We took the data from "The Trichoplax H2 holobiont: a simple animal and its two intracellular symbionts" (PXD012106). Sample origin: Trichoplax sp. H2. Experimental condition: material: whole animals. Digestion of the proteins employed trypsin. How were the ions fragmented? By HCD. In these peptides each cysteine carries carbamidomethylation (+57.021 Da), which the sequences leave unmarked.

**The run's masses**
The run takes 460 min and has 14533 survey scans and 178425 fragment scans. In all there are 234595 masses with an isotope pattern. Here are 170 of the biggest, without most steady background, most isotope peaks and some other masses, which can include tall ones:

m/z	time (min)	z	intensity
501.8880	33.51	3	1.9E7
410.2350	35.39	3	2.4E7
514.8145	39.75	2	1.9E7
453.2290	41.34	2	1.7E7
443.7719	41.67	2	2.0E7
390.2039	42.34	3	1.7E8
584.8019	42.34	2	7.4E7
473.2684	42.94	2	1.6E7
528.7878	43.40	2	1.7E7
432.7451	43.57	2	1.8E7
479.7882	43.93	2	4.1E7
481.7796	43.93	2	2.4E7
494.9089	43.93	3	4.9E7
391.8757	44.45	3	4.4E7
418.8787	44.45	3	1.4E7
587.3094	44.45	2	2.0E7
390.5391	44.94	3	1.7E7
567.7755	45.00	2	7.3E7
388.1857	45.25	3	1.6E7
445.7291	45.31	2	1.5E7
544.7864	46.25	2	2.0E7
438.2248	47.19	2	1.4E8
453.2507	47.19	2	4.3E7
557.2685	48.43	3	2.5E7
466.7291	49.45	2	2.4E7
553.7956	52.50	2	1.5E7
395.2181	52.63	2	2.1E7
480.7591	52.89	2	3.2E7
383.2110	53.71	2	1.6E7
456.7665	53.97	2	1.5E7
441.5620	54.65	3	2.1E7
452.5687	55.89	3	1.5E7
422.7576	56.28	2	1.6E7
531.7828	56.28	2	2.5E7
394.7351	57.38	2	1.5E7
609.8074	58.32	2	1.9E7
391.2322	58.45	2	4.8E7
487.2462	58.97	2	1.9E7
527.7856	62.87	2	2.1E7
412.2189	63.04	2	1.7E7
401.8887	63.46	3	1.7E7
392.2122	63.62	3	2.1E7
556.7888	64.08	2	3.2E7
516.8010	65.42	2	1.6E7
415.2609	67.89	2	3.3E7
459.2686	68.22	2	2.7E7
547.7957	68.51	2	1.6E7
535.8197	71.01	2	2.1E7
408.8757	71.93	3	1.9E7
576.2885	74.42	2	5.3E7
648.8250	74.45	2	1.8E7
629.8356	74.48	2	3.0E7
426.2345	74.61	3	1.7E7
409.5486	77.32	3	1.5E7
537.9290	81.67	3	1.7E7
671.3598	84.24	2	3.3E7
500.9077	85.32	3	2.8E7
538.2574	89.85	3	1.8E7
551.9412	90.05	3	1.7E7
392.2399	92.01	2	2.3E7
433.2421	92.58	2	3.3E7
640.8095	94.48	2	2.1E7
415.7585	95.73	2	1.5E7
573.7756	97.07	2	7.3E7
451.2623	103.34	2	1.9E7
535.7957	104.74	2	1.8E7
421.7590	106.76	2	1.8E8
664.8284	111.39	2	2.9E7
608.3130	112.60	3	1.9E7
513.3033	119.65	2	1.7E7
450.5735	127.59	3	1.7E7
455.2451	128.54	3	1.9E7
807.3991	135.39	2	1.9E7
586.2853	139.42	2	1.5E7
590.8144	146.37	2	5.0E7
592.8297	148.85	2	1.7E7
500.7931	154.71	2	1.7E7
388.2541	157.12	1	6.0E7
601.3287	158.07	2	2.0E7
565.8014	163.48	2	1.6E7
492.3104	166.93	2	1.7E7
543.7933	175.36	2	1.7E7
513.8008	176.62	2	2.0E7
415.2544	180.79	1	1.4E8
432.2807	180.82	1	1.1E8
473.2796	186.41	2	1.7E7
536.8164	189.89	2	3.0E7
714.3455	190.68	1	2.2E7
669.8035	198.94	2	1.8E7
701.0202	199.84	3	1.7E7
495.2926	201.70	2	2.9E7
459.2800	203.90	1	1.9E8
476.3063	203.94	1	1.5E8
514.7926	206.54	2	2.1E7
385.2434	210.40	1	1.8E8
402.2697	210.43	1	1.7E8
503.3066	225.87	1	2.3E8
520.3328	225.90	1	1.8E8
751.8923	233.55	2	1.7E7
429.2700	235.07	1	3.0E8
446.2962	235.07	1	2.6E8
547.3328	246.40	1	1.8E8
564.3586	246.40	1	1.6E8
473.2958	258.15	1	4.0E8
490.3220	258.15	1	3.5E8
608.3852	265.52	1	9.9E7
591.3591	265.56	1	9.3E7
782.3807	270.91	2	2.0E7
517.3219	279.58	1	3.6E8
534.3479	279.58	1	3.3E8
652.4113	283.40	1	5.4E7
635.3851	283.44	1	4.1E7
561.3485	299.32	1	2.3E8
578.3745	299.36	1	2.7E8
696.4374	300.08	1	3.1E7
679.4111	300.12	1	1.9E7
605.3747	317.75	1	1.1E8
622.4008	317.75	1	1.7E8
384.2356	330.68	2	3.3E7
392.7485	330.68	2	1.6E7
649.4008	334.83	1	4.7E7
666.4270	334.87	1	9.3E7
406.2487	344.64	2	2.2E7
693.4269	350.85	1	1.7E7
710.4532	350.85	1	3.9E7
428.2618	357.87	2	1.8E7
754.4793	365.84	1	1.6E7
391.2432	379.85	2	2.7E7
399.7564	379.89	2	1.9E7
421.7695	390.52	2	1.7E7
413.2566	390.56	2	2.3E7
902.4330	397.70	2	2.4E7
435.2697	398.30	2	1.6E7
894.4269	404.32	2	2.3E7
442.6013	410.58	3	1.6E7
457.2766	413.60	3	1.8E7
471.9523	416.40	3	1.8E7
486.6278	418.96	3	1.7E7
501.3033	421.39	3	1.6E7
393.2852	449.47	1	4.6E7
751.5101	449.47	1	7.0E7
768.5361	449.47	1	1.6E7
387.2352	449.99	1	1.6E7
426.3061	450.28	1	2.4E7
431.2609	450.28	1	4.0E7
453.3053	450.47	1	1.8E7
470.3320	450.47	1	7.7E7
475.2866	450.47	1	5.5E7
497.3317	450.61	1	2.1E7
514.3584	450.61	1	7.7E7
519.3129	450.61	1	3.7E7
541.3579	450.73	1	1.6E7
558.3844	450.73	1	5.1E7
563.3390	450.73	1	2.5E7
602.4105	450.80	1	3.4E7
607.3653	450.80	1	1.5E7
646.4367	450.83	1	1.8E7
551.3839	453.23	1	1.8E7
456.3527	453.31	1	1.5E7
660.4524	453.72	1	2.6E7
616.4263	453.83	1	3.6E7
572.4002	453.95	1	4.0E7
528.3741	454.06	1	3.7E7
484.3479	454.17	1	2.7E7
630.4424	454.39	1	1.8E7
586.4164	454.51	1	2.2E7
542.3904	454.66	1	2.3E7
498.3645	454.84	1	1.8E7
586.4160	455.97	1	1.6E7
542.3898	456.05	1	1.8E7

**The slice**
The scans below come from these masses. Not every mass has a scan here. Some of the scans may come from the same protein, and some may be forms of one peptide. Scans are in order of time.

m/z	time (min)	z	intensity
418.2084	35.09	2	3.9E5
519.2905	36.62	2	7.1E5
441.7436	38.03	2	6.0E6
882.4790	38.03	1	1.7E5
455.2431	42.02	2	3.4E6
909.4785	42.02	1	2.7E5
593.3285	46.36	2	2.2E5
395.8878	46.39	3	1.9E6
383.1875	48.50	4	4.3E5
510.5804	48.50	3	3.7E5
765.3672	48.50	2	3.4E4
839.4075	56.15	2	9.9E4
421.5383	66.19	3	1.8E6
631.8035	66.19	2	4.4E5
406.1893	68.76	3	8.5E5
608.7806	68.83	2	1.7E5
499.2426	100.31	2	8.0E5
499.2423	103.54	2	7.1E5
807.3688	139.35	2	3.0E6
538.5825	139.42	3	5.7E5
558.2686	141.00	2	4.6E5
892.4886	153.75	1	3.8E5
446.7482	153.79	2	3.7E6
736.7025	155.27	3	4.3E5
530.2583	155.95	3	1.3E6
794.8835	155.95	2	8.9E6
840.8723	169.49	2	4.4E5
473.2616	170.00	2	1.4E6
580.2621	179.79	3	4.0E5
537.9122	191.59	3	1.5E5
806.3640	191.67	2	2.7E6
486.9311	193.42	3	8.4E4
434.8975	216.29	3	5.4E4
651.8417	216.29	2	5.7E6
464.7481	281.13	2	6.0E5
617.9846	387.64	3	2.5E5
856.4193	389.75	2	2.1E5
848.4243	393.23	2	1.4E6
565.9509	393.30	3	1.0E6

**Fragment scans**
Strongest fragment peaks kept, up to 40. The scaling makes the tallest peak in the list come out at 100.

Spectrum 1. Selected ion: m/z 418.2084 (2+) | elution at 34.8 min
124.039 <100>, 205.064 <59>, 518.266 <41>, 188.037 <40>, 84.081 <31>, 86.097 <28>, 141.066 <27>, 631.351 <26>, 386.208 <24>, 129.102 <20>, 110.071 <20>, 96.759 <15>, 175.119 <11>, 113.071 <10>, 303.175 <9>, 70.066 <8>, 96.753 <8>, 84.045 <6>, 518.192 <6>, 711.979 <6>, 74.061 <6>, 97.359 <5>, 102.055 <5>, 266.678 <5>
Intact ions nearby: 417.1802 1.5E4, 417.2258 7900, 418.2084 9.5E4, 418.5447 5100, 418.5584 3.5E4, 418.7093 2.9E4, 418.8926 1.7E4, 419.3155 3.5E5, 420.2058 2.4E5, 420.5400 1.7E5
First choice: GM(ox)LSQQR (high, 99%)
Identified fragments: 84.05 [immonium Q-NH3], 86.10 [immonium L/I], 141.07 [b2-CH4SO], 175.12 [y1], 205.06 [b2], 303.18 [y2], 386.21 [precursor-CH4SO++], 518.27 [y4], 631.35 [y5]

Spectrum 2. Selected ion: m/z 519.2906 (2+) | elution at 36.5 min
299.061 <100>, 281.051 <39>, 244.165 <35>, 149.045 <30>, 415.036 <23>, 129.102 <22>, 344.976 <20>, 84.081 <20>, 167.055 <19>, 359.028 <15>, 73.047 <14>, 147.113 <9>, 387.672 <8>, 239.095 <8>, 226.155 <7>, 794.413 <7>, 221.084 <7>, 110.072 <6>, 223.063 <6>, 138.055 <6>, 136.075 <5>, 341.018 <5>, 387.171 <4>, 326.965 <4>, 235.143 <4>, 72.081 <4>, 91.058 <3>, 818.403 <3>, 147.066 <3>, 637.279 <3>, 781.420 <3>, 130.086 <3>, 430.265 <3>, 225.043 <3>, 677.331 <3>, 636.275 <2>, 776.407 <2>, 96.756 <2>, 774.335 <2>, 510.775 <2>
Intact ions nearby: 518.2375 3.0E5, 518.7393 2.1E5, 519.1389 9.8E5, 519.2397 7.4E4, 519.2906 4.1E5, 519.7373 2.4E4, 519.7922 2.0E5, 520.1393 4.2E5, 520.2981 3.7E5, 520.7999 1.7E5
First choice: KQDHVSVPK (high, 99%)
Identified fragments: 72.08 [immonium V], 84.08 [immonium K-NH3], 110.07 [immonium H], 129.10 [y1-H2O], 130.09 [y1-NH3], 147.11 [y1], 226.16 [y2-H2O], 244.17 [y2], 430.27 [y4], 510.78 [precursor-NH3++], 677.33 [b6-H2O], 776.41 [b7-H2O], 781.42 [y7], 794.41 [b7]

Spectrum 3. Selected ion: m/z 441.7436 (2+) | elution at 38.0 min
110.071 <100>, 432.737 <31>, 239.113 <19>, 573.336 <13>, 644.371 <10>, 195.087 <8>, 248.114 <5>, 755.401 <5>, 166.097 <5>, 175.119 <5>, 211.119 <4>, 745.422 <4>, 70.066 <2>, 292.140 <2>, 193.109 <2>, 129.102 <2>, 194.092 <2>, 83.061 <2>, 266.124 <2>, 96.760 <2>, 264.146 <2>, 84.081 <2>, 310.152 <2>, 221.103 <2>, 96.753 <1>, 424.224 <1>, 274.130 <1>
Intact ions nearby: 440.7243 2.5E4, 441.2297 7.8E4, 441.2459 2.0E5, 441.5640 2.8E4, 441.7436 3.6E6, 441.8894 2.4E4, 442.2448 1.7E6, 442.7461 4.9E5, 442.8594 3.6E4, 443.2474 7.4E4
First choice: HTAPLSTR (high, 99%)
Identified fragments: 70.07 [immonium P], 110.07 [immonium H], 175.12 [y1], 211.12 [a2], 221.10 [b2-H2O], 239.11 [b2], 292.14 [b3-H2O], 310.15 [b3], 432.74 [precursor-H2O++], 573.34 [y5], 644.37 [y6], 745.42 [y7]

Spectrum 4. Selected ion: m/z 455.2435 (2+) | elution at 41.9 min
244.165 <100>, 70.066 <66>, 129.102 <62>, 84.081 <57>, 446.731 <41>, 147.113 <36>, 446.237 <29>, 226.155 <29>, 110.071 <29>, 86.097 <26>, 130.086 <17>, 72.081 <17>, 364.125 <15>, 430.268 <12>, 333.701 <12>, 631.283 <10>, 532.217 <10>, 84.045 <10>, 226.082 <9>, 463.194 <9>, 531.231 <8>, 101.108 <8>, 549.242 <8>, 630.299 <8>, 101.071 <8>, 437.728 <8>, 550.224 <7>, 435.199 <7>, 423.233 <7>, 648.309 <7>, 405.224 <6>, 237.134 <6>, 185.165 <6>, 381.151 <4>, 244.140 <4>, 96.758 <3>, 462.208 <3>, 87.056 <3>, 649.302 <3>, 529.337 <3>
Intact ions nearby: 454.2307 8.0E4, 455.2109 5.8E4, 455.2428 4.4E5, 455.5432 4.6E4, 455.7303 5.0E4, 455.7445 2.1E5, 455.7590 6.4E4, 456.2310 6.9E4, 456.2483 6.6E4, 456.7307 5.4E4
Relative to scan 2, this peptide measures about 128.09 Da lighter. Recurring here: that scan's y1, y2 and y4.
First choice: QDHVSVPK (high, 99%)
Identified fragments: 70.07 [immonium P], 72.08 [immonium V], 84.05 [immonium Q-NH3], 84.08 [immonium K-NH3], 101.07 [a1], 101.11 [immonium K], 110.07 [immonium H], 129.10 [y1-H2O], 130.09 [y1-NH3], 147.11 [y1], 226.08 [b2-H2O], 226.16 [y2-H2O], 237.13 [int. HV], 244.17 [y2], 333.70 [y6++], 364.13 [b3-NH3], 381.15 [b3], 423.23 [int. HVSV], 430.27 [y4], 446.24 [precursor-H2O++], 446.73 [precursor-NH3++], 462.21 [b4-H2O], 463.19 [b4-NH3], 529.34 [y5], 549.24 [b5-H2O], 550.22 [b5-NH3], 648.31 [b6-H2O], 649.30 [b6-NH3]

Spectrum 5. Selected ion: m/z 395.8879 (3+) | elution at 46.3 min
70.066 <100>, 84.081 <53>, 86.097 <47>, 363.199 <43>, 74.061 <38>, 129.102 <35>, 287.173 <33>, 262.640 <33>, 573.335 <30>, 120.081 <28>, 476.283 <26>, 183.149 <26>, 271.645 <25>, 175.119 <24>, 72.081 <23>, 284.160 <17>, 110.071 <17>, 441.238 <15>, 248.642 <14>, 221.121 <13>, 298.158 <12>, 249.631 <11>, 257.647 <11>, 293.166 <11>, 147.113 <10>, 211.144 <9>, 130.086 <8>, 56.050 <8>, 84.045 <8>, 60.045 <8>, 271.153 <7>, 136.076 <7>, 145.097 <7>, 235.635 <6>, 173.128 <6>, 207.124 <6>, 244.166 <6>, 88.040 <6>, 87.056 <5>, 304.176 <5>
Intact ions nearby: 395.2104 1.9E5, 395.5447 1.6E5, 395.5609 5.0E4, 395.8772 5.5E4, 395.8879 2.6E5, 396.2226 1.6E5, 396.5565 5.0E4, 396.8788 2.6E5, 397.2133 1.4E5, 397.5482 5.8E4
First choice: FRHTAPLSTR (high, 99%)
Identified fragments: 60.05 [immonium S], 70.07 [immonium P], 74.06 [immonium T], 86.10 [immonium L/I], 110.07 [immonium H], 120.08 [immonium F], 175.12 [y1], 183.15 [int. PL-CO], 211.14 [int. PL], 221.12 [b3++], 262.64 [b4-H2O++], 271.65 [b4++], 287.17 [y5++], 298.16 [b5-H2O++], 304.18 [b2], 363.20 [y3], 441.24 [b3], 476.28 [y4], 573.34 [y5]

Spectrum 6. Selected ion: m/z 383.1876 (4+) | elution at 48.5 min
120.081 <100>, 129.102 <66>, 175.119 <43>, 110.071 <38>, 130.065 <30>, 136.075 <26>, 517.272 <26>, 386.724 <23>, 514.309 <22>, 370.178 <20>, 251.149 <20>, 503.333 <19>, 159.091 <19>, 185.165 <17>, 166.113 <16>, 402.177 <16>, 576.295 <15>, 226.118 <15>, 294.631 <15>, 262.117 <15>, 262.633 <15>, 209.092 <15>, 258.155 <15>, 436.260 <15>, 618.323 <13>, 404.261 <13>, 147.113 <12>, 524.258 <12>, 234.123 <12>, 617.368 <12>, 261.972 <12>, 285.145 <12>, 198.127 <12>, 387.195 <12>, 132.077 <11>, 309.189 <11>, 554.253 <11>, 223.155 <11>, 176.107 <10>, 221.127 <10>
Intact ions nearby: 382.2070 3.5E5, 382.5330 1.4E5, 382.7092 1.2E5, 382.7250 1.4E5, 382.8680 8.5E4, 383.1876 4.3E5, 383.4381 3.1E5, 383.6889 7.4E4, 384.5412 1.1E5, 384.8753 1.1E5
First choice: ANKNWLTNHEM(ox)R (fairly high, 90%)
Identified fragments: 110.07 [immonium H], 159.09 [immonium W], 175.12 [y1], 258.16 [y2-CH4SO], 262.63 [y4-CH4SO++], 294.63 [y4++], 370.18 [y6-CH4SO++], 402.18 [y6++], 524.26 [y4-CH4SO]

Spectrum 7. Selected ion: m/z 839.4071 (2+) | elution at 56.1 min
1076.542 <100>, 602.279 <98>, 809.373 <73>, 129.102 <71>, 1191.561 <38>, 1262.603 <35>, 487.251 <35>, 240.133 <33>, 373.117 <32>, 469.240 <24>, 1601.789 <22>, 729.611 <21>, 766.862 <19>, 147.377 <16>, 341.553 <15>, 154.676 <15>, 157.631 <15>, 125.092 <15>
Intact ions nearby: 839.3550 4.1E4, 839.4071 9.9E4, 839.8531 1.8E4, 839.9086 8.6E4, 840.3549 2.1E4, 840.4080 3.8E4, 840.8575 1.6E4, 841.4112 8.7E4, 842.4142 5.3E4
First choice: GTEKADPDVEFRGEK (low, 60%) / other (low, 40%)
Identified fragments: 129.10 [y1-H2O], 469.24 [b5-H2O], 487.25 [b5], 602.28 [b6], 1076.54 [y9], 1191.56 [y10], 1262.60 [y11]

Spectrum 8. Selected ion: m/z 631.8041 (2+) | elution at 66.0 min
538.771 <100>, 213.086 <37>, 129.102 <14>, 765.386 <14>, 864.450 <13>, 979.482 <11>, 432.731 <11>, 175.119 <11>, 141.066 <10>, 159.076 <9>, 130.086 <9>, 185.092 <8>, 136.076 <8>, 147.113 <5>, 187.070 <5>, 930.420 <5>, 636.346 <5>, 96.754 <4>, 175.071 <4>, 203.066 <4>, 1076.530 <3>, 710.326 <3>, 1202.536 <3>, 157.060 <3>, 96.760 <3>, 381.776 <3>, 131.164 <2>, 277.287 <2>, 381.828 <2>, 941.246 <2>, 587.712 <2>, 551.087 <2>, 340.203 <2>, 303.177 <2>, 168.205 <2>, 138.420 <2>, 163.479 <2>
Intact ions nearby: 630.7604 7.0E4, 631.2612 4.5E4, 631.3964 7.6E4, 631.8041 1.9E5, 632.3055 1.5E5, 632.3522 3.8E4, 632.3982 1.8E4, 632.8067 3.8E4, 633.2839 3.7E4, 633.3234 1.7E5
First choice: ADPDVEFRGEK (high, 99%)
Identified fragments: 129.10 [y1-H2O], 130.09 [y1-NH3], 147.11 [y1], 159.08 [a2], 185.09 [int. DP-CO], 187.07 [b2], 213.09 [int. DP], 432.73 [y7++], 538.77 [y9++], 636.35 [y5], 765.39 [y6], 864.45 [y7], 930.42 [b8], 979.48 [y8], 1076.53 [y9]

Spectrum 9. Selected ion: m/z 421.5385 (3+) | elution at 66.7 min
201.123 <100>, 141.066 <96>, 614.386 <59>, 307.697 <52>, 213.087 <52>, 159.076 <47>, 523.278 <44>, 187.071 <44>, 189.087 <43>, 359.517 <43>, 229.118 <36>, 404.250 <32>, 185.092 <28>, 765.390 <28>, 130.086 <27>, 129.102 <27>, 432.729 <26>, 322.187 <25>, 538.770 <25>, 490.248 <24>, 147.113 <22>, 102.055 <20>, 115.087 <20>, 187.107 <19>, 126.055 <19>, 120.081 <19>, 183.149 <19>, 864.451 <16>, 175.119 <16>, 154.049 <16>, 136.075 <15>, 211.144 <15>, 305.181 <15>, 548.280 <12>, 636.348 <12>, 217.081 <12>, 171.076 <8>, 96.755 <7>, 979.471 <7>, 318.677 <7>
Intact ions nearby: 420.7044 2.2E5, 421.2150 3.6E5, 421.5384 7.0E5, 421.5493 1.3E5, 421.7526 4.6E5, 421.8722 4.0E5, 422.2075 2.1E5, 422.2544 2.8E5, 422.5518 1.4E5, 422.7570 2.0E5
Same neutral mass as scan 8, in a different charge state. The peaks in common include that scan's b2, y1, y5, y6, y7, y7++, y8 and y9++.
First choice: ADPDVEFRGEK (high, 99%)
Identified fragments: 102.06 [immonium E], 120.08 [immonium F], 129.10 [y1-H2O], 130.09 [y1-NH3], 147.11 [y1], 159.08 [a2], 187.07 [b2], 318.68 [y5++], 359.52 [y9+++], 432.73 [y7++], 490.25 [y8++], 538.77 [y9++], 636.35 [y5], 765.39 [y6], 864.45 [y7], 979.47 [y8]

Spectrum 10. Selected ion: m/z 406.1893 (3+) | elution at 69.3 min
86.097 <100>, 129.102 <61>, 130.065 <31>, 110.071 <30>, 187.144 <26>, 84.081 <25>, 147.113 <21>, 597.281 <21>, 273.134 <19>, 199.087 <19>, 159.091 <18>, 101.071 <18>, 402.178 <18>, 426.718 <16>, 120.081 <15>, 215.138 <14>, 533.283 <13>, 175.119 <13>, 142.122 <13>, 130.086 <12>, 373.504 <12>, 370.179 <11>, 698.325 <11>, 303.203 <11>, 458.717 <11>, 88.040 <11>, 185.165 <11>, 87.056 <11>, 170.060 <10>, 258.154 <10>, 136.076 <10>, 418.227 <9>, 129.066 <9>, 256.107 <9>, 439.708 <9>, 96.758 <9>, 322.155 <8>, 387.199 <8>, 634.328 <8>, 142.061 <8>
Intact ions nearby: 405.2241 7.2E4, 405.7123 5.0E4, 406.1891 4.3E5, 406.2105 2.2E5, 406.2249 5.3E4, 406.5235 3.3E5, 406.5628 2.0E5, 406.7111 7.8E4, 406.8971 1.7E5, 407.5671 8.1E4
First choice: NWLTNHEM(ox)R (high, 98%)
Identified fragments: 86.10 [immonium L/I], 87.06 [a1], 110.07 [immonium H], 159.09 [immonium W], 175.12 [y1], 258.15 [y2-CH4SO], 273.13 [a2], 322.16 [y2], 370.18 [y6-CH4SO++], 387.20 [y3-CH4SO], 402.18 [y6++], 426.72 [y7-CH4SO++], 458.72 [y7++]

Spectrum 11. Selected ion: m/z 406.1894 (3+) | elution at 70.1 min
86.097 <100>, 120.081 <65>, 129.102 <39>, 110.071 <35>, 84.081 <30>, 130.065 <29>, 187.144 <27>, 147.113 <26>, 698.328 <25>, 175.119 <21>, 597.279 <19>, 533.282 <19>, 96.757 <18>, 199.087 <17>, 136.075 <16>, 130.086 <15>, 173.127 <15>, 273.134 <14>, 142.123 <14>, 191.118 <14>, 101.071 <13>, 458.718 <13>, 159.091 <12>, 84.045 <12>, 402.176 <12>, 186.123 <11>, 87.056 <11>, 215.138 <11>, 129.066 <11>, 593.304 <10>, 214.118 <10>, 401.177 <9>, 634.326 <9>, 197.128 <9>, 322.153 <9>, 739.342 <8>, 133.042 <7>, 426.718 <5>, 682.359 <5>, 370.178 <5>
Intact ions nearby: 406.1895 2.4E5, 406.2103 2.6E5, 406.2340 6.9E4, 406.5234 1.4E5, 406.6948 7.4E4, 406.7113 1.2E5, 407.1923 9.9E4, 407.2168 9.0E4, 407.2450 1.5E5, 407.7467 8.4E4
The same precursor as scan 10. Recurring here: that scan's y1, y2, y6++ and y7++.
First choice: NWLTNHEM(ox)R (high, 98%)
Identified fragments: 84.05 [immonium E-H2O], 86.10 [immonium L/I], 87.06 [a1], 110.07 [immonium H], 159.09 [immonium W], 175.12 [y1], 273.13 [a2], 322.15 [y2], 370.18 [y6-CH4SO++], 402.18 [y6++], 426.72 [y7-CH4SO++], 458.72 [y7++]

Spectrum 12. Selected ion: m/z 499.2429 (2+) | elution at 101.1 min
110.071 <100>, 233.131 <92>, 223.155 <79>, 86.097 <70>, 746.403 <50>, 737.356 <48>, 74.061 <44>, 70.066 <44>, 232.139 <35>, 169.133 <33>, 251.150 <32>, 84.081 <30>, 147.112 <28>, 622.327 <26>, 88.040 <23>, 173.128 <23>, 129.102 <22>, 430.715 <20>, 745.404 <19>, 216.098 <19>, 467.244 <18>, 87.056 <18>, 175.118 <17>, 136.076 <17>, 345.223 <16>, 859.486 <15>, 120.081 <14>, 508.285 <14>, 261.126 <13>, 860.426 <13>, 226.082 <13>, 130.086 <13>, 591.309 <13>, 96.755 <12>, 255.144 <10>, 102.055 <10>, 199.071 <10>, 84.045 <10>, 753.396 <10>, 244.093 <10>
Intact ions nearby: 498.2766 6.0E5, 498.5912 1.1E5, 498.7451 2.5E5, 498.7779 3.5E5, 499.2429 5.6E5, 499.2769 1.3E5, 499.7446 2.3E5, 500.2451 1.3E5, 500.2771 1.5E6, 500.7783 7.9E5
First choice: M(ox)IDNYLGR (high, 99%)
Identified fragments: 86.10 [immonium L/I], 87.06 [immonium N], 88.04 [immonium D], 136.08 [immonium Y], 175.12 [y1], 232.14 [y2], 233.13 [a2], 261.13 [b2], 345.22 [y3], 467.24 [precursor-CH4SO++], 508.29 [y4], 622.33 [y5], 737.36 [y6]

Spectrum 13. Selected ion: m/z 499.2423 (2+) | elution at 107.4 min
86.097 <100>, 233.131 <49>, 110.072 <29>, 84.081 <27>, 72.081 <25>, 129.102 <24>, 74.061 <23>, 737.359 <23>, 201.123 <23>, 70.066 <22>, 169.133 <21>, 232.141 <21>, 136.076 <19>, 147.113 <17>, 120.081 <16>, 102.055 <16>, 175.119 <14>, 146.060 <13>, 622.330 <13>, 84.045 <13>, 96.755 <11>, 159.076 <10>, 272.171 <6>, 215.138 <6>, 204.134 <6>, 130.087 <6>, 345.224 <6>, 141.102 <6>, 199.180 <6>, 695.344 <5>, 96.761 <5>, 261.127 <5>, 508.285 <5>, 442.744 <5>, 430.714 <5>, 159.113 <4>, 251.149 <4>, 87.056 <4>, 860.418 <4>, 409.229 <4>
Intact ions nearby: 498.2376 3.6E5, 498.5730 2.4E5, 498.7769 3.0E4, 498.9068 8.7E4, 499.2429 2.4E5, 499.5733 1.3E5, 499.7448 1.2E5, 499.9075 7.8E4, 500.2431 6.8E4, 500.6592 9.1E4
The same precursor as scan 12, but 6 min later. Shared peaks include scan 12's b2, y1, y2, y3, y4, y5 and y6.
First choice: M(ox)IDNYLGR (high, 99%)
Identified fragments: 86.10 [immonium L/I], 87.06 [immonium N], 136.08 [immonium Y], 175.12 [y1], 232.14 [y2], 233.13 [a2], 261.13 [b2], 345.22 [y3], 508.29 [y4], 622.33 [y5], 737.36 [y6]

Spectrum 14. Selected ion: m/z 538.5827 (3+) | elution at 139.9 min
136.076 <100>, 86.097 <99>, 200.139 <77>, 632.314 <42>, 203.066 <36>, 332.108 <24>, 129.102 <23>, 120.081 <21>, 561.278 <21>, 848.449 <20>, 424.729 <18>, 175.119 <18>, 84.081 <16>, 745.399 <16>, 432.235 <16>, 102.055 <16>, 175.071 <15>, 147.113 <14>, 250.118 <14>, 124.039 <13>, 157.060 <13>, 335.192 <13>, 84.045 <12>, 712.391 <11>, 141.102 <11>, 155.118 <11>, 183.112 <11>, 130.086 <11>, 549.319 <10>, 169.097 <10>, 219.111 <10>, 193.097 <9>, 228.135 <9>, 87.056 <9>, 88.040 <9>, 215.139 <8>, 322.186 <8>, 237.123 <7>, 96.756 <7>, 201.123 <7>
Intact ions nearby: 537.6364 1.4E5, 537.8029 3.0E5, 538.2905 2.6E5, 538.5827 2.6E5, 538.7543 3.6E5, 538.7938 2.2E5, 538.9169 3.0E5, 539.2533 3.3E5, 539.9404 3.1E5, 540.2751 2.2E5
First choice: NYDGSTTYYTISTK (fairly high, 90%)
Identified fragments: 84.08 [immonium K-NH3], 86.10 [immonium L/I], 87.06 [a1], 88.04 [immonium D], 129.10 [y1-H2O], 130.09 [y1-NH3], 136.08 [immonium Y], 147.11 [y1], 250.12 [a2], 335.19 [y3], 549.32 [y5], 712.39 [y6]
Another precursor seems to contribute: SDELAEAWR, 2+, precursor 538.75. Ions: 175.12 [y1], 203.07 [b2], 332.11 [b3], 432.24 [y3], 561.28 [y4], 632.31 [y5], 745.40 [y6]

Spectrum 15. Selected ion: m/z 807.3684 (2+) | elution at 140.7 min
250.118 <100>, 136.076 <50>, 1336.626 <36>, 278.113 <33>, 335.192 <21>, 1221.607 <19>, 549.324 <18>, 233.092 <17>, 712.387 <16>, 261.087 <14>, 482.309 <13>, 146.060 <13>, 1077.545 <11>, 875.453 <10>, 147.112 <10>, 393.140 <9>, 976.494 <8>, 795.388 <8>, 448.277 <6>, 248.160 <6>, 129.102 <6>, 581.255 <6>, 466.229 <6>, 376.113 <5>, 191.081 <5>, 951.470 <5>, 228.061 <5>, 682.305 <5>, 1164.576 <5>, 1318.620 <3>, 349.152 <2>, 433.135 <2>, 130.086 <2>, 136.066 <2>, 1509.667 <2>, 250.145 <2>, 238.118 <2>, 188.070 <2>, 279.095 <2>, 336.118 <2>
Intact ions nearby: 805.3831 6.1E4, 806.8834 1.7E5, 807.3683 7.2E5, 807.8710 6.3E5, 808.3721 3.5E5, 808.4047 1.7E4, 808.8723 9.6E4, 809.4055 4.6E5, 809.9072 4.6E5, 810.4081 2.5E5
The same neutral mass as scan 14, in a different charge state. Recurring here: scan 14's y1, y3, y5 and y6.
First choice: NYDGSTTYYTISTK (high, 99%)
Identified fragments: 129.10 [y1-H2O], 130.09 [y1-NH3], 136.08 [immonium Y], 147.11 [y1], 248.16 [y2], 250.12 [a2], 261.09 [b2-NH3], 278.11 [b2], 279.10 [int. YD], 335.19 [y3], 336.12 [int. YDG], 376.11 [b3-NH3], 393.14 [b3], 433.14 [b4-NH3], 448.28 [y4], 549.32 [y5], 712.39 [y6], 875.45 [y7], 976.49 [y8], 1077.55 [y9], 1164.58 [y10], 1221.61 [y11], 1318.62 [y12-H2O], 1336.63 [y12]

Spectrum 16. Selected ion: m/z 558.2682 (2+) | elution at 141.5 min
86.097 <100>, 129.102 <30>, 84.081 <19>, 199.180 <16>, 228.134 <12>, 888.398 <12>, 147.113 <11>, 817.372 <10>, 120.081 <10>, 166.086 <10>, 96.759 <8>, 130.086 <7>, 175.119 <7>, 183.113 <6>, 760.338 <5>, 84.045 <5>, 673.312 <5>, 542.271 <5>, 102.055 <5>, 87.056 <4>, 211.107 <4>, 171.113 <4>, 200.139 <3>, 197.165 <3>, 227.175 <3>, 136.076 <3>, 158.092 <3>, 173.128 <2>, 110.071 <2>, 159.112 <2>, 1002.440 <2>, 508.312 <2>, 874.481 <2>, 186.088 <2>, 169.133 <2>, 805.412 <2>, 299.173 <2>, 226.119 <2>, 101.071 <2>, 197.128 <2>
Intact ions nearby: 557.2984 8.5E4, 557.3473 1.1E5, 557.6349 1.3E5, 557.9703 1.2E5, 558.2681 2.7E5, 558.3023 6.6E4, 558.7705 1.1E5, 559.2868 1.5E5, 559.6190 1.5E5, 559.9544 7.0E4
First choice: INAGSMGFYR (high, 99%)
Identified fragments: 86.10 [immonium L/I], 87.06 [immonium N], 120.08 [immonium F], 136.08 [immonium Y], 158.09 [y1-NH3], 175.12 [y1], 186.09 [int. NA], 200.14 [a2], 211.11 [b2-NH3], 228.13 [b2], 299.17 [b3], 542.27 [y4], 673.31 [y5], 760.34 [y6], 817.37 [y7], 888.40 [y8], 1002.44 [y9]

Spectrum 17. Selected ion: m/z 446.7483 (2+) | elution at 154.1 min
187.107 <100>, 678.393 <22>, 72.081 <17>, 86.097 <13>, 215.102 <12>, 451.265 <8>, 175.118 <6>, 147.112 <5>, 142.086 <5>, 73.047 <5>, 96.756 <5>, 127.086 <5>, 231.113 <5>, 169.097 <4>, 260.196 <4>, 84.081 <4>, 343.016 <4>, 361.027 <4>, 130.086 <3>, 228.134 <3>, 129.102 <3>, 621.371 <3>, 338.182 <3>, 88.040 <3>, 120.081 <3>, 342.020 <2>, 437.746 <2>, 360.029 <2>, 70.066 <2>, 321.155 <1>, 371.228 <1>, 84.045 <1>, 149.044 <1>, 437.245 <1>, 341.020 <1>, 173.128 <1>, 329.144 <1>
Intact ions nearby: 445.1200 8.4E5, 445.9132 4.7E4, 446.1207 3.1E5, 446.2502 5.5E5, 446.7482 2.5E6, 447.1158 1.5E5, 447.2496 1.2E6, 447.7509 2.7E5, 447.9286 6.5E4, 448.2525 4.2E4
First choice: DVGGILYR (high, 99%)
Identified fragments: 72.08 [immonium V], 86.10 [immonium L/I], 88.04 [a1], 175.12 [y1], 187.11 [a2], 215.10 [b2], 228.13 [int. GGI], 321.16 [y2-NH3], 329.14 [b4], 338.18 [y2], 437.75 [precursor-H2O++], 451.27 [y3], 621.37 [y5], 678.39 [y6]

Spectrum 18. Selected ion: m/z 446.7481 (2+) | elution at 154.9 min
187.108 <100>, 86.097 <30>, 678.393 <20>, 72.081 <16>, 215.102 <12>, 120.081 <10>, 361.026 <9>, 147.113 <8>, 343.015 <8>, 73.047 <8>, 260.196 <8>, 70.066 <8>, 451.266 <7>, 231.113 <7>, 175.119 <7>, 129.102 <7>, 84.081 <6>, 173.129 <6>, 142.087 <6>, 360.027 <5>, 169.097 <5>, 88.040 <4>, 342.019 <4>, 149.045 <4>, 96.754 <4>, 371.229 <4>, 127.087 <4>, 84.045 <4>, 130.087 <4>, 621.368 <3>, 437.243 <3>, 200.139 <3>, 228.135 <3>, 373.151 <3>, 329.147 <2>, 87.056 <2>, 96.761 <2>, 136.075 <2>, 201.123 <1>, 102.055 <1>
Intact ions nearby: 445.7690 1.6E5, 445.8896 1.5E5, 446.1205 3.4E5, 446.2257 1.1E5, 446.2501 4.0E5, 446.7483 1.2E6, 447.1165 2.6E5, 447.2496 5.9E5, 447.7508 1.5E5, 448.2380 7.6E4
Same precursor as scan 17. Recurring here: scan 17's b2, b4, y1, y3, y5 and y6.
First choice: DVGGILYR (high, 99%)
Identified fragments: 72.08 [immonium V], 86.10 [immonium L/I], 88.04 [a1], 136.08 [immonium Y], 175.12 [y1], 187.11 [a2], 215.10 [b2], 228.14 [int. GGI], 329.15 [b4], 451.27 [y3], 621.37 [y5], 678.39 [y6]

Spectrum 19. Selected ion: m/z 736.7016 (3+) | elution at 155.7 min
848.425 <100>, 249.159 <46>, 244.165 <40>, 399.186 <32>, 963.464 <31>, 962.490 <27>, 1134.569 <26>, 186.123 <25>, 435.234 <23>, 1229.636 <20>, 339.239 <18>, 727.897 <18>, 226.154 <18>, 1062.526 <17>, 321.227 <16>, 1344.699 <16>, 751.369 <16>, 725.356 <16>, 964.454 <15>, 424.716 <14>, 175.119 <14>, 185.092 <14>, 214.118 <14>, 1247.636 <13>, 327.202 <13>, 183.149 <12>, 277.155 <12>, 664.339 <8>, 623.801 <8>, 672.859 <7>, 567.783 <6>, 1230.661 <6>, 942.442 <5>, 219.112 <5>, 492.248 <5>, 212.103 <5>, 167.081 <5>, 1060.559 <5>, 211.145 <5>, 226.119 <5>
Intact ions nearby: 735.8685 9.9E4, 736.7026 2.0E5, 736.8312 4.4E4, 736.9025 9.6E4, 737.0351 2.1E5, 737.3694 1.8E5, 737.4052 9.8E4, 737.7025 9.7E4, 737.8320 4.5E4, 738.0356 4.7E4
First choice: YLTNKDLNPSVDPSTQPYR (high, 99%)
Identified fragments: 167.08 [int. PS-H2O], 175.12 [y1], 185.09 [int. PS], 212.10 [int. NP], 226.12 [int. QP], 249.16 [a2], 277.16 [b2], 399.19 [int. PSVD], 424.72 [y7++], 435.23 [y3], 492.25 [b4], 623.80 [y11++], 664.34 [y5], 751.37 [y6], 848.43 [y7], 962.49 [b8], 963.46 [y8], 1062.53 [y9]

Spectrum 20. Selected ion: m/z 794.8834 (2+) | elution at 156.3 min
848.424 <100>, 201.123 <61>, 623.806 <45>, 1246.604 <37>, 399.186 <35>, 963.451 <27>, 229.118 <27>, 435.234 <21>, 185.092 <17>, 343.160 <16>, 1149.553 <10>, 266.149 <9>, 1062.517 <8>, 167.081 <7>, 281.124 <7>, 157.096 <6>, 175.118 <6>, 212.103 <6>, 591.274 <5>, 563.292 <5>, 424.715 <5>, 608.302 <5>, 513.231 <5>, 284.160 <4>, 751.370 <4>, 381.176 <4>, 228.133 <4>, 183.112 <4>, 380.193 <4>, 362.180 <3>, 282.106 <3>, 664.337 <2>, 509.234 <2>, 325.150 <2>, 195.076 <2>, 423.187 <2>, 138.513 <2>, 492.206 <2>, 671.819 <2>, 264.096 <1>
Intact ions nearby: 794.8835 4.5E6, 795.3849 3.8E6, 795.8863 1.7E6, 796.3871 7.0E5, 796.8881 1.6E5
Against scan 19, the neutral mass is about 619.33 Da lighter. Recurring here: that scan's y3, y5, y6, y7, y7++, y8, y9 and y11++. Moved by the same mass: scan 19's b8 to 343.16 (b3 here).
First choice: DLNPSVDPSTQPYR (high, 99%)
Identified fragments: 157.10 [int. PS-CO], 167.08 [int. PS-H2O], 175.12 [y1], 185.09 [int. PS], 201.12 [a2], 212.10 [int. NP], 228.13 [int. LN], 229.12 [b2], 266.15 [int. PSV-H2O], 284.16 [int. PSV], 325.15 [b3-H2O], 343.16 [b3], 399.19 [int. PSVD], 423.19 [b4-NH3], 424.72 [y7++], 435.23 [y3], 509.23 [b5-H2O], 563.29 [y4], 608.30 [b6-H2O], 623.81 [y11++], 664.34 [y5], 671.82 [y12-H2O++], 751.37 [y6], 848.42 [y7], 963.45 [y8], 1062.52 [y9], 1149.55 [y10], 1246.60 [y11]

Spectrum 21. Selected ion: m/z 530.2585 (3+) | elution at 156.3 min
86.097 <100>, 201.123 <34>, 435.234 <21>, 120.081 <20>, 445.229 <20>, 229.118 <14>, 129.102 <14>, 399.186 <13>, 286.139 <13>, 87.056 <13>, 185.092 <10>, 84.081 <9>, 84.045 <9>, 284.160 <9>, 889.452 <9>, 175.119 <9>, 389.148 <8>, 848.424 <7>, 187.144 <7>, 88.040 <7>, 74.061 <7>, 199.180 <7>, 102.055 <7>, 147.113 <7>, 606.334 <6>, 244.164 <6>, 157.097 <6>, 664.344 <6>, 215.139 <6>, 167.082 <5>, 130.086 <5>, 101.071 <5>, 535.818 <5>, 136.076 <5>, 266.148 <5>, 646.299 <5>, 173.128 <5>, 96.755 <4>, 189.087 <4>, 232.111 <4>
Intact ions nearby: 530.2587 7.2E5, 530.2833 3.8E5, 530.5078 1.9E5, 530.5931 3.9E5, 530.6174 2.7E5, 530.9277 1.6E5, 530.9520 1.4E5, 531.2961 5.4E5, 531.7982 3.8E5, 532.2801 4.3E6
The same neutral mass as scan 20, at another charge and at about the same time. Recurring here: that scan's b2, y1, y3, y5 and y7.
First choice: DLNPSVDPSTQPYR (fairly high, 90%)
Identified fragments: 74.06 [immonium T], 84.05 [immonium Q-NH3], 86.10 [immonium L/I], 87.06 [immonium N], 88.04 [a1], 101.07 [immonium Q], 136.08 [immonium Y], 157.10 [int. PS-CO], 167.08 [int. PS-H2O], 175.12 [y1], 185.09 [int. PS], 189.09 [int. ST], 201.12 [a2], 229.12 [b2], 266.15 [int. PSV-H2O], 284.16 [int. PSV], 286.14 [int. PST], 399.19 [int. PSVD], 435.23 [y3], 664.34 [y5], 848.42 [y7]

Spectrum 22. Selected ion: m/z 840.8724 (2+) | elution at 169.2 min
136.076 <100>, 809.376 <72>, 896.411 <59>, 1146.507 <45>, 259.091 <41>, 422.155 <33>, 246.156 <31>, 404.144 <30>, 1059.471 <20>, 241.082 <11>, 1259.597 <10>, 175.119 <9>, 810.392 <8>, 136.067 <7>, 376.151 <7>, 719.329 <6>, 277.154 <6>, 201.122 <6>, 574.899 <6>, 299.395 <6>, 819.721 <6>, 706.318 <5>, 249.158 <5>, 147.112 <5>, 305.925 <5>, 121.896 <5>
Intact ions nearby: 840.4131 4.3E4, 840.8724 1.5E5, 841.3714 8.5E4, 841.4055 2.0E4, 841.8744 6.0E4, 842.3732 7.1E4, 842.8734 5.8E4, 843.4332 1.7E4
First choice: EEYLSYSPSYTDAR (high, 99%)
Identified fragments: 136.08 [immonium Y], 175.12 [y1], 201.12 [int. LS], 241.08 [b2-H2O], 246.16 [y2], 249.16 [int. YL-CO], 259.09 [b2], 277.15 [int. YL], 404.14 [b3-H2O], 422.16 [b3], 809.38 [y7], 896.41 [y8], 1059.47 [y9], 1146.51 [y10], 1259.60 [y11]

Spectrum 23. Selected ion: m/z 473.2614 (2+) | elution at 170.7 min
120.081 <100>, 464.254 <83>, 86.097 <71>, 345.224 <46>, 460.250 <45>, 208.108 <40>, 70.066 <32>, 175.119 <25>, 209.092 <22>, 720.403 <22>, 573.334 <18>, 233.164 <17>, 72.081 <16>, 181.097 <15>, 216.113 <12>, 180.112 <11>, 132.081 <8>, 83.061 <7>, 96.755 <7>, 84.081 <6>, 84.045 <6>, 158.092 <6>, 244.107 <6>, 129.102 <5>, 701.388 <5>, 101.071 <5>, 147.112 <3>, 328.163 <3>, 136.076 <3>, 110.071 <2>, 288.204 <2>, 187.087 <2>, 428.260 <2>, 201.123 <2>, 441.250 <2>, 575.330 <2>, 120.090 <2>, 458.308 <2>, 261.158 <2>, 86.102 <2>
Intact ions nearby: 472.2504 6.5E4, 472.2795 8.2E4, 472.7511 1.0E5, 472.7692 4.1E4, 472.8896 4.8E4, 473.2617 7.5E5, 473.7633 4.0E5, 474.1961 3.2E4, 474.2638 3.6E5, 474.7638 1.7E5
First choice: QPFLDGLR (high, 99%)
Identified fragments: 70.07 [immonium P], 84.05 [immonium Q-NH3], 86.10 [immonium L/I], 101.07 [a1], 120.08 [immonium F], 158.09 [y1-NH3], 175.12 [y1], 208.11 [b2-H2O], 209.09 [b2-NH3], 233.16 [int. FL-CO], 261.16 [int. FL], 288.20 [y2], 345.22 [y3], 460.25 [y4], 464.25 [precursor-H2O++], 573.33 [y5], 720.40 [y6]

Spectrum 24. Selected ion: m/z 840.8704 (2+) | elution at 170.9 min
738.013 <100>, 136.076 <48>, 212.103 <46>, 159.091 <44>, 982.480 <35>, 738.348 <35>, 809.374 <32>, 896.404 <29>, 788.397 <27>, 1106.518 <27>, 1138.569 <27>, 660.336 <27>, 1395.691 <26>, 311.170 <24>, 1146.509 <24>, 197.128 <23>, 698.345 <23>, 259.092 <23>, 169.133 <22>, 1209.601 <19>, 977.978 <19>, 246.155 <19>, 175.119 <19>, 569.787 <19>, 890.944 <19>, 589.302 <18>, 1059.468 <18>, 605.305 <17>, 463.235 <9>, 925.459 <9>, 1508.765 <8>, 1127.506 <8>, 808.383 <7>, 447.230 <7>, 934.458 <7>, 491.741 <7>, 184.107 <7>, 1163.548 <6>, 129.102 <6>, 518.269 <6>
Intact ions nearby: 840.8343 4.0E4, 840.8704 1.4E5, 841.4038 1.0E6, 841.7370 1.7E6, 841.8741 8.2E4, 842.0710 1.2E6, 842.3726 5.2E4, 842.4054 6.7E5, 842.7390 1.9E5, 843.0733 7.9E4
Same precursor as scan 22, but 2 min later. Recurring here: that scan's b2, y1, y2, y7, y8, y9 and y10.
First choice: EEYLSYSPSYTDAR (high, 99%)
Identified fragments: 136.08 [immonium Y], 175.12 [y1], 246.16 [y2], 259.09 [b2], 809.37 [y7], 896.40 [y8], 1059.47 [y9], 1146.51 [y10]

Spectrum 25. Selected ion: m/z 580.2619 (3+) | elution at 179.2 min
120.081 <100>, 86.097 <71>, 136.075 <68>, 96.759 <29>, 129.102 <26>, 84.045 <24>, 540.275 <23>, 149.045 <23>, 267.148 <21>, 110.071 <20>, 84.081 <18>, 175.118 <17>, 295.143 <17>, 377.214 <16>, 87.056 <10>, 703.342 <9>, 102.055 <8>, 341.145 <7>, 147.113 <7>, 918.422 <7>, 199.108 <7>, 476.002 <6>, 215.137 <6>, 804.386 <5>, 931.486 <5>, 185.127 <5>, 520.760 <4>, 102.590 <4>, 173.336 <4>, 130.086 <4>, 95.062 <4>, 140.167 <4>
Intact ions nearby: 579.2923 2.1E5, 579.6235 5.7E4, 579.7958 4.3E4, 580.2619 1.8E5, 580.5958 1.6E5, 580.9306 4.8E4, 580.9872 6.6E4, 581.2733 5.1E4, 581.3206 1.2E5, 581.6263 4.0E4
First choice: FFADNPENTYYTTR (high, 99%)
Identified fragments: 84.05 [immonium E-H2O], 87.06 [immonium N], 102.06 [immonium E], 120.08 [immonium F], 136.08 [immonium Y], 175.12 [y1], 267.15 [a2], 295.14 [b2], 341.15 [int. NPE], 377.21 [y3], 540.28 [y4], 703.34 [y5], 804.39 [y6], 918.42 [y7]

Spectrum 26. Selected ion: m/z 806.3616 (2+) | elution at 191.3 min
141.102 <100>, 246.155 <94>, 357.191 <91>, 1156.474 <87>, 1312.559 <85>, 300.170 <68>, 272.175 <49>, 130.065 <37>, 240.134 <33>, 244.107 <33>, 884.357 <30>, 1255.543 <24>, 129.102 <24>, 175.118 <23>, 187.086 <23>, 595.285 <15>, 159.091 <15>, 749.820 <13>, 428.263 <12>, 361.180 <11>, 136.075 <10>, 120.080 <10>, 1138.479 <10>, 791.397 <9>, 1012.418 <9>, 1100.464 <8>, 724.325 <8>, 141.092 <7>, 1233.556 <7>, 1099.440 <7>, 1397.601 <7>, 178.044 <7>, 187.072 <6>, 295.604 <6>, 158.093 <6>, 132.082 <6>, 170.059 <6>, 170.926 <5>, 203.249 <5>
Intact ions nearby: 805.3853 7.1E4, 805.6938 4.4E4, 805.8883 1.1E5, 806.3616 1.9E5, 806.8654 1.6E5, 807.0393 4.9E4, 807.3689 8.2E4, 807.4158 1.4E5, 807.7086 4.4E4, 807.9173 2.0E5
First choice: IWGVGSQCESFDAR (high, 99%)
Identified fragments: 120.08 [immonium F], 158.09 [y1-NH3], 159.09 [immonium W], 175.12 [y1], 187.07 [int. DA], 244.11 [int. WG], 246.16 [y2], 272.18 [a2], 300.17 [b2], 357.19 [b3], 361.18 [y3], 595.29 [y5], 724.33 [y6], 749.82 [y13++], 884.36 [y7], 1012.42 [y8], 1099.44 [y9], 1156.47 [y10], 1255.54 [y11], 1312.56 [y12]

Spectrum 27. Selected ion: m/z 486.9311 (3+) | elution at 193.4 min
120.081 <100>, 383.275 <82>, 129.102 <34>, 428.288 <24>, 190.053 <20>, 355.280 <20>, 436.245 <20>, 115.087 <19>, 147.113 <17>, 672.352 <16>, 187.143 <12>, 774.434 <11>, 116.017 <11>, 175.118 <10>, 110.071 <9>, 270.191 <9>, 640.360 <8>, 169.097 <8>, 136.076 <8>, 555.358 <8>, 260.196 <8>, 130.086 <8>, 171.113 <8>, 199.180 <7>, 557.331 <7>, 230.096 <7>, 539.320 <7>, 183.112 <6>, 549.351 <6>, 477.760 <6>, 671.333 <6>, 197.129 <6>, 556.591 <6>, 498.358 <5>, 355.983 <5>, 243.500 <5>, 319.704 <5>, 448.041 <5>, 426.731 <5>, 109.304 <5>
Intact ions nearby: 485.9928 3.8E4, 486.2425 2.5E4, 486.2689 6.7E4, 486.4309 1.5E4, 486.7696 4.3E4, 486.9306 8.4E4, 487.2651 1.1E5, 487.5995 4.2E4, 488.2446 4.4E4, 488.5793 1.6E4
First choice: RIIPCFDEPALK (high, 99%)
Identified fragments: 120.08 [immonium F], 129.10 [y1-H2O], 130.09 [y1-NH3], 147.11 [y1], 169.10 [int. PA], 260.20 [y2], 270.19 [b2], 355.28 [a3], 383.28 [b3], 428.29 [y4], 539.32 [y5-H2O], 557.33 [y5], 640.36 [b5], 672.35 [y6]

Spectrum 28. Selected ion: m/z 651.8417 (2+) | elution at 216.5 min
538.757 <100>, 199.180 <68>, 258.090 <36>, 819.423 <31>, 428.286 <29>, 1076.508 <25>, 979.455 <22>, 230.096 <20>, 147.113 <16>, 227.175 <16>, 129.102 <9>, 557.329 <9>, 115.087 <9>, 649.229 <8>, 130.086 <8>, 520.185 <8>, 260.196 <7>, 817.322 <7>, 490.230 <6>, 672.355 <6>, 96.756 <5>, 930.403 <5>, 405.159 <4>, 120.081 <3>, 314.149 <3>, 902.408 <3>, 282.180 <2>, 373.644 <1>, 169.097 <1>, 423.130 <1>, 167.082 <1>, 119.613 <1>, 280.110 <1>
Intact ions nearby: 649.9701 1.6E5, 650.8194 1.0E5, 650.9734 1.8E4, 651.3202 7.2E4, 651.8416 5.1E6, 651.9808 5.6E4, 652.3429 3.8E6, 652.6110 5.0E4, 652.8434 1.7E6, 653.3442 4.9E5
Compared with scan 27, the neutral mass is about 156.10 Da lighter. The peaks in common include that scan's y1, y2, y4, y5 and y6. Shifted by that mass: that scan's b3 to 227.18 (b2 here).
First choice: IIPCFDEPALK (high, 99%)
Identified fragments: 120.08 [immonium F], 129.10 [y1-H2O], 130.09 [y1-NH3], 147.11 [y1], 169.10 [int. PA], 199.18 [a2], 227.18 [b2], 230.10 [int. PC-CO], 258.09 [int. PC], 260.20 [y2], 282.18 [int. PAL], 405.16 [int. PCF], 423.13 [int. CFD], 428.29 [y4], 490.23 [y8++], 520.19 [int. PCFD], 538.76 [y9++], 557.33 [y5], 649.23 [int. PCFDE], 672.36 [y6], 819.42 [y7], 979.46 [y8], 1076.51 [y9]

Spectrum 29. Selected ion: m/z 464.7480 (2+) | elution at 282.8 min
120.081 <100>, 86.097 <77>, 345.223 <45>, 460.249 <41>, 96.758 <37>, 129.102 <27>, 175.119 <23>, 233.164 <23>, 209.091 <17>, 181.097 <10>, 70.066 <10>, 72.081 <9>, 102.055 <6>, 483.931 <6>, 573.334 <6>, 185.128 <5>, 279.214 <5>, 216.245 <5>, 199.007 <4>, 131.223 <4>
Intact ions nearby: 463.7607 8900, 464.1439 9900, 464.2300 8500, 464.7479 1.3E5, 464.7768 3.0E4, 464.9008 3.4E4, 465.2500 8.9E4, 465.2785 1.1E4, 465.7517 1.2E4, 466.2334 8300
Against scan 23, this peptide measures about 17.03 Da lighter. Shared peaks include that scan's y1, y3, y4 and y5.
First choice: (pyro)-QPFLDGLR (high, 99%)
Identified fragments: 70.07 [immonium P], 86.10 [immonium L/I], 120.08 [immonium F], 175.12 [y1], 181.10 [a2], 209.09 [b2], 345.22 [y3], 460.25 [y4], 573.33 [y5]

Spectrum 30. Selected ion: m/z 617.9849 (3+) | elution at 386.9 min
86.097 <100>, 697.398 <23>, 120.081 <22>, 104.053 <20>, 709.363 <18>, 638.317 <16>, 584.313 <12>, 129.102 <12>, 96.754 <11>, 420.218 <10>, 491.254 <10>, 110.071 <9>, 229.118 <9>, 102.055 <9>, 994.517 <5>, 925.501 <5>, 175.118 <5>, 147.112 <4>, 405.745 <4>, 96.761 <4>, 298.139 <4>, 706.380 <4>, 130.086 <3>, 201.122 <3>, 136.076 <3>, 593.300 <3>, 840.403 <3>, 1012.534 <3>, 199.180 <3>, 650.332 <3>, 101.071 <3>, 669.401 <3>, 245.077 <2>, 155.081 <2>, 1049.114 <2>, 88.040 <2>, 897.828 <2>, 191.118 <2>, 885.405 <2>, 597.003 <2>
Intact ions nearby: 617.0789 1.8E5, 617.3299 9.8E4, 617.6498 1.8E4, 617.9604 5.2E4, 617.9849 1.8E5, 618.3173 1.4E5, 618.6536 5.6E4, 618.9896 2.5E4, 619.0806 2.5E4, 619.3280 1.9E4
First choice: RDAAGLILDSMAFASTGR (high, 99%)
Identified fragments: 86.10 [immonium L/I], 88.04 [immonium D], 104.05 [immonium M], 120.08 [immonium F], 175.12 [y1], 201.12 [int. LD-CO], 229.12 [int. LD], 405.75 [b8++], 420.22 [y4], 491.25 [y5], 584.31 [b6], 638.32 [y6], 669.40 [a7], 697.40 [b7], 709.36 [y7], 840.40 [y8], 925.50 [b9], 994.52 [b10-H2O], 1012.53 [b10]

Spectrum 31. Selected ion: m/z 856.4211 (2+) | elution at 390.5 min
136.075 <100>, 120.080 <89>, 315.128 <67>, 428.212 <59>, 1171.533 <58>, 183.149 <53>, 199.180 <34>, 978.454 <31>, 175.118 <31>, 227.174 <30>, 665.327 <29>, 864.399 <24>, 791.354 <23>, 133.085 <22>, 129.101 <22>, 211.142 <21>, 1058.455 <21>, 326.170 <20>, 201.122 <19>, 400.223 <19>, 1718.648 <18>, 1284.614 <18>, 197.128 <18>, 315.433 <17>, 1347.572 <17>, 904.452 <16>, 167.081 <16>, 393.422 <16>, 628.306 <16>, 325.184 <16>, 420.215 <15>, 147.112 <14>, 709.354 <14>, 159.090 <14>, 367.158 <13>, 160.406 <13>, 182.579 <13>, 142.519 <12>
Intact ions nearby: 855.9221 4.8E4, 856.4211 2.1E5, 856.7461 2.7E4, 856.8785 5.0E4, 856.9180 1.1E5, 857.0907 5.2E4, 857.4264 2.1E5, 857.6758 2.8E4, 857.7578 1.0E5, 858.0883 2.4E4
Relative to scan 30, this peptide measures about 140.11 Da lighter. Shared peaks include that scan's y1, y4 and y7.
First choice: DAAGLILDSM(ox)AFASTGR (fairly high, 90%)
Identified fragments: 120.08 [immonium F], 175.12 [y1], 315.13 [b4], 420.22 [y4], 428.21 [b5], 709.35 [y7], 1058.46 [y10], 1171.53 [y11], 1284.61 [y12]

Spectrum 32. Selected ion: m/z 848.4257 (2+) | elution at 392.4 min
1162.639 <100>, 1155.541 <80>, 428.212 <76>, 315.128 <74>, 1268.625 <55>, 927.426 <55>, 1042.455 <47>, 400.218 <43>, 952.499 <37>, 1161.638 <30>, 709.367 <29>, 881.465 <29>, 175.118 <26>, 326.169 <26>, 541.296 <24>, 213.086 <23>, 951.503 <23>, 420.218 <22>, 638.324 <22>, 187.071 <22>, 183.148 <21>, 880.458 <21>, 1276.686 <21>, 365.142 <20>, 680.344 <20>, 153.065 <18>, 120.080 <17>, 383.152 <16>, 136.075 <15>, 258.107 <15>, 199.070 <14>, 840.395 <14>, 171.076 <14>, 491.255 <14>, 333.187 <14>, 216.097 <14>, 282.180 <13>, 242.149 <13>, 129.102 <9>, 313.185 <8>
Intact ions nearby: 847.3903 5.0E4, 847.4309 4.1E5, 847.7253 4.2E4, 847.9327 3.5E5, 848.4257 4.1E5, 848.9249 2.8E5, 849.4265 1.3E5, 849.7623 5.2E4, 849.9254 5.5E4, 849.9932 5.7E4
Compared with scan 31, this peptide measures about 15.99 Da lighter. Shared peaks include that scan's b4, b5, y1 and y4. Moved by the same mass: that scan's y10 to 1042.46, y11 to 1155.54, y12 to 1268.63.
First choice: DAAGLILDSMAFASTGR (high, 99%)
Identified fragments: 120.08 [immonium F], 175.12 [y1], 187.07 [b2], 242.15 [int. AGL], 258.11 [b3], 313.19 [int. AAGL], 315.13 [b4], 333.19 [y3], 400.22 [a5], 420.22 [y4], 428.21 [b5], 491.26 [y5], 541.30 [b6], 638.32 [y6], 840.40 [y8], 927.43 [y9], 1042.46 [y10], 1155.54 [y11], 1268.63 [y12]

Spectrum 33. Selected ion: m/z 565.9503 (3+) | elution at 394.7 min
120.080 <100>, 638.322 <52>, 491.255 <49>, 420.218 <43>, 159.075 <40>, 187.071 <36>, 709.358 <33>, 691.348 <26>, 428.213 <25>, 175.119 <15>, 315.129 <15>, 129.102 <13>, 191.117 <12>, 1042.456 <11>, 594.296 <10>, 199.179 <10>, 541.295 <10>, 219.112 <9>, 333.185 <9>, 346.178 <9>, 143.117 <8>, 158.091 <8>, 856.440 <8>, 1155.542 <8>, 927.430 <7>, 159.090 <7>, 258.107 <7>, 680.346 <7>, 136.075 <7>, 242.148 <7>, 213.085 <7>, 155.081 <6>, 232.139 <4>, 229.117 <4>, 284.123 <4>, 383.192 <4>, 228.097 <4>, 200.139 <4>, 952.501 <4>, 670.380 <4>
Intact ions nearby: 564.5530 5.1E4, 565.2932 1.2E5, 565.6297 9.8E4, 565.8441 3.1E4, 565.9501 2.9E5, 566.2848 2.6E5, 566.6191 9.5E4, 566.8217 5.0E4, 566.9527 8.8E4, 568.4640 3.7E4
Same neutral mass as scan 32, in a different charge state, but 2 min later. The peaks in common include scan 32's y1, y3, y4, y5, y6, y9, y10 and y11.
First choice: DAAGLILDSMAFASTGR (high, 99%)
Identified fragments: 120.08 [immonium F], 158.09 [y1-NH3], 159.08 [a2], 175.12 [y1], 187.07 [b2], 191.12 [int. AF-CO], 219.11 [int. AF], 229.12 [int. LD], 232.14 [y2], 242.15 [int. AGL], 258.11 [b3], 315.13 [b4], 333.19 [y3], 346.18 [y7-H2O++], 420.22 [y4], 428.21 [b5], 491.26 [y5], 541.30 [b6], 638.32 [y6], 709.36 [y7], 856.44 [b9], 927.43 [y9], 1042.46 [y10], 1155.54 [y11]

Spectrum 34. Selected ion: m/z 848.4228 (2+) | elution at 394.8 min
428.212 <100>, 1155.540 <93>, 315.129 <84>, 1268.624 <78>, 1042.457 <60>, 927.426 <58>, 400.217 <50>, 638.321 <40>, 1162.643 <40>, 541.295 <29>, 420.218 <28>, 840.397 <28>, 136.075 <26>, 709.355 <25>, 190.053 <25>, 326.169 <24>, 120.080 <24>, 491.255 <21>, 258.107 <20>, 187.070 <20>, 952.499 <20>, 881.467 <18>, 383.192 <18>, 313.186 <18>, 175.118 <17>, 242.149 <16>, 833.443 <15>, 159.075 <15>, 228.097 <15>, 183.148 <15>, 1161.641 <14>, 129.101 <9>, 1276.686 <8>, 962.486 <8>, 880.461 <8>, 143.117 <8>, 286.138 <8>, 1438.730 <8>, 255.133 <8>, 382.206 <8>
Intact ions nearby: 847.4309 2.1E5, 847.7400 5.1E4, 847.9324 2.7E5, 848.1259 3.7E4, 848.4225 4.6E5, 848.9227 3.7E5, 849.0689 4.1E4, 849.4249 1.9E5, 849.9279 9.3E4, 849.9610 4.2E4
Same neutral mass as scan 33, at another charge and at about the same time. The peaks in common include scan 33's y1, y4, y5, y6, y7, y9, y10 and y11.
First choice: DAAGLILDSMAFASTGR (high, 99%)
Identified fragments: 120.08 [immonium F], 159.08 [a2], 175.12 [y1], 187.07 [b2], 242.15 [int. AGL], 258.11 [b3], 313.19 [int. AAGL], 315.13 [b4], 400.22 [a5], 420.22 [y4], 428.21 [b5], 491.26 [y5], 541.30 [b6], 638.32 [y6], 709.36 [y7], 840.40 [y8], 927.43 [y9], 1042.46 [y10], 1155.54 [y11], 1268.62 [y12], 1438.73 [y14]

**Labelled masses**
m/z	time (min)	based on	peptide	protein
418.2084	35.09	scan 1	GM(ox)LSQQR	Aminopeptidase (B3RHX6)
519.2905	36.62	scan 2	KQDHVSVPK	Aminopeptidase (B3RHX6)
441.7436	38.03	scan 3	HTAPLSTR	Aminopeptidase (B3RHX6)
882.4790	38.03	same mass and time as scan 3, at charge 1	HTAPLSTR	Aminopeptidase (B3RHX6)
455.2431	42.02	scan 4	QDHVSVPK	Aminopeptidase (B3RHX6)
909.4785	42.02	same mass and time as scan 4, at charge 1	QDHVSVPK	Aminopeptidase (B3RHX6)
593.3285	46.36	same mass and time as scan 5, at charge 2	FRHTAPLSTR	Aminopeptidase (B3RHX6)
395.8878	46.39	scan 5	FRHTAPLSTR	Aminopeptidase (B3RHX6)
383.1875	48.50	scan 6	ANKNWLTNHEM(ox)R	Aminopeptidase (B3RHX6)
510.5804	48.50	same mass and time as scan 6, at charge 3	ANKNWLTNHEM(ox)R	Aminopeptidase (B3RHX6)
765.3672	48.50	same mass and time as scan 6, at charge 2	ANKNWLTNHEM(ox)R	Aminopeptidase (B3RHX6)
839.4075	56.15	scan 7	GTEKADPDVEFRGEK (uncertain)	Aminopeptidase (B3RHX6), if the peptide is right
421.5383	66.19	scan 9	ADPDVEFRGEK	Aminopeptidase (B3RHX6)
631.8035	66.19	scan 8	ADPDVEFRGEK	Aminopeptidase (B3RHX6)
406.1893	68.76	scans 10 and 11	NWLTNHEM(ox)R	Aminopeptidase (B3RHX6)
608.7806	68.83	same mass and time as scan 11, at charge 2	NWLTNHEM(ox)R	Aminopeptidase (B3RHX6)
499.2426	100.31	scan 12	M(ox)IDNYLGR	Aminopeptidase (B3RHX6)
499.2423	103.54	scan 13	M(ox)IDNYLGR	Aminopeptidase (B3RHX6)
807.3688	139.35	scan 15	NYDGSTTYYTISTK	Aminopeptidase (B3RHX6)
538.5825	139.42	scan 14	NYDGSTTYYTISTK	Aminopeptidase (B3RHX6)
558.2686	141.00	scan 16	INAGSMGFYR	Aminopeptidase (B3RHX6)
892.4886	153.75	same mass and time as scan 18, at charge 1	DVGGILYR	Aminopeptidase (B3RHX6)
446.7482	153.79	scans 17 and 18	DVGGILYR	Aminopeptidase (B3RHX6)
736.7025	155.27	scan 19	YLTNKDLNPSVDPSTQPYR	Aminopeptidase (B3RHX6)
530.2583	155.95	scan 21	DLNPSVDPSTQPYR	Aminopeptidase (B3RHX6)
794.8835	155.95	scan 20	DLNPSVDPSTQPYR	Aminopeptidase (B3RHX6)
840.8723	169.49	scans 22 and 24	EEYLSYSPSYTDAR	Aminopeptidase (B3RHX6)
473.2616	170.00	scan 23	QPFLDGLR	Aminopeptidase (B3RHX6)
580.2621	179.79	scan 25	FFADNPENTYYTTR	Aminopeptidase (B3RHX6)
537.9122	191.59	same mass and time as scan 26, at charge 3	IWGVGSQCESFDAR	Aminopeptidase (B3RHX6)
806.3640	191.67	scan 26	IWGVGSQCESFDAR	Aminopeptidase (B3RHX6)
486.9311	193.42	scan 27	RIIPCFDEPALK	Aminopeptidase (B3RHX6)
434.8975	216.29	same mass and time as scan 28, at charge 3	IIPCFDEPALK	Aminopeptidase (B3RHX6)
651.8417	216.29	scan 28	IIPCFDEPALK	Aminopeptidase (B3RHX6)
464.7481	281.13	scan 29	(pyro)-QPFLDGLR	Aminopeptidase (B3RHX6)
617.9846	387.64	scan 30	RDAAGLILDSMAFASTGR	Aminopeptidase (B3RHX6)
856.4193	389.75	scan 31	DAAGLILDSM(ox)AFASTGR	Aminopeptidase (B3RHX6)
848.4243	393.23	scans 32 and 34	DAAGLILDSMAFASTGR	Aminopeptidase (B3RHX6)
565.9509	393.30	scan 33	DAAGLILDSMAFASTGR	Aminopeptidase (B3RHX6)

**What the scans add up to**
- Scans 1, 2, 3, 4, 5, 6, 8, 9, 10, 11, 12, 13, 14, 15, 16, 17, 18, 19, 20, 21, 22, 23, 24, 25, 26, 27, 28, 29, 30, 31, 32, 33 and 34: 22 peptides of Aminopeptidase (TRIADDRAFT_63531, B3RHX6, Trichoplax adhaerens). These scans cover residues 6-16, 180-193, 219-228, 246-271, 332-339, 376-384, 400-413, 515-530, 586-611, 657-666, 691-708, 946-959 and 970-981 of its 991 residues. Scan 7 may belong here too.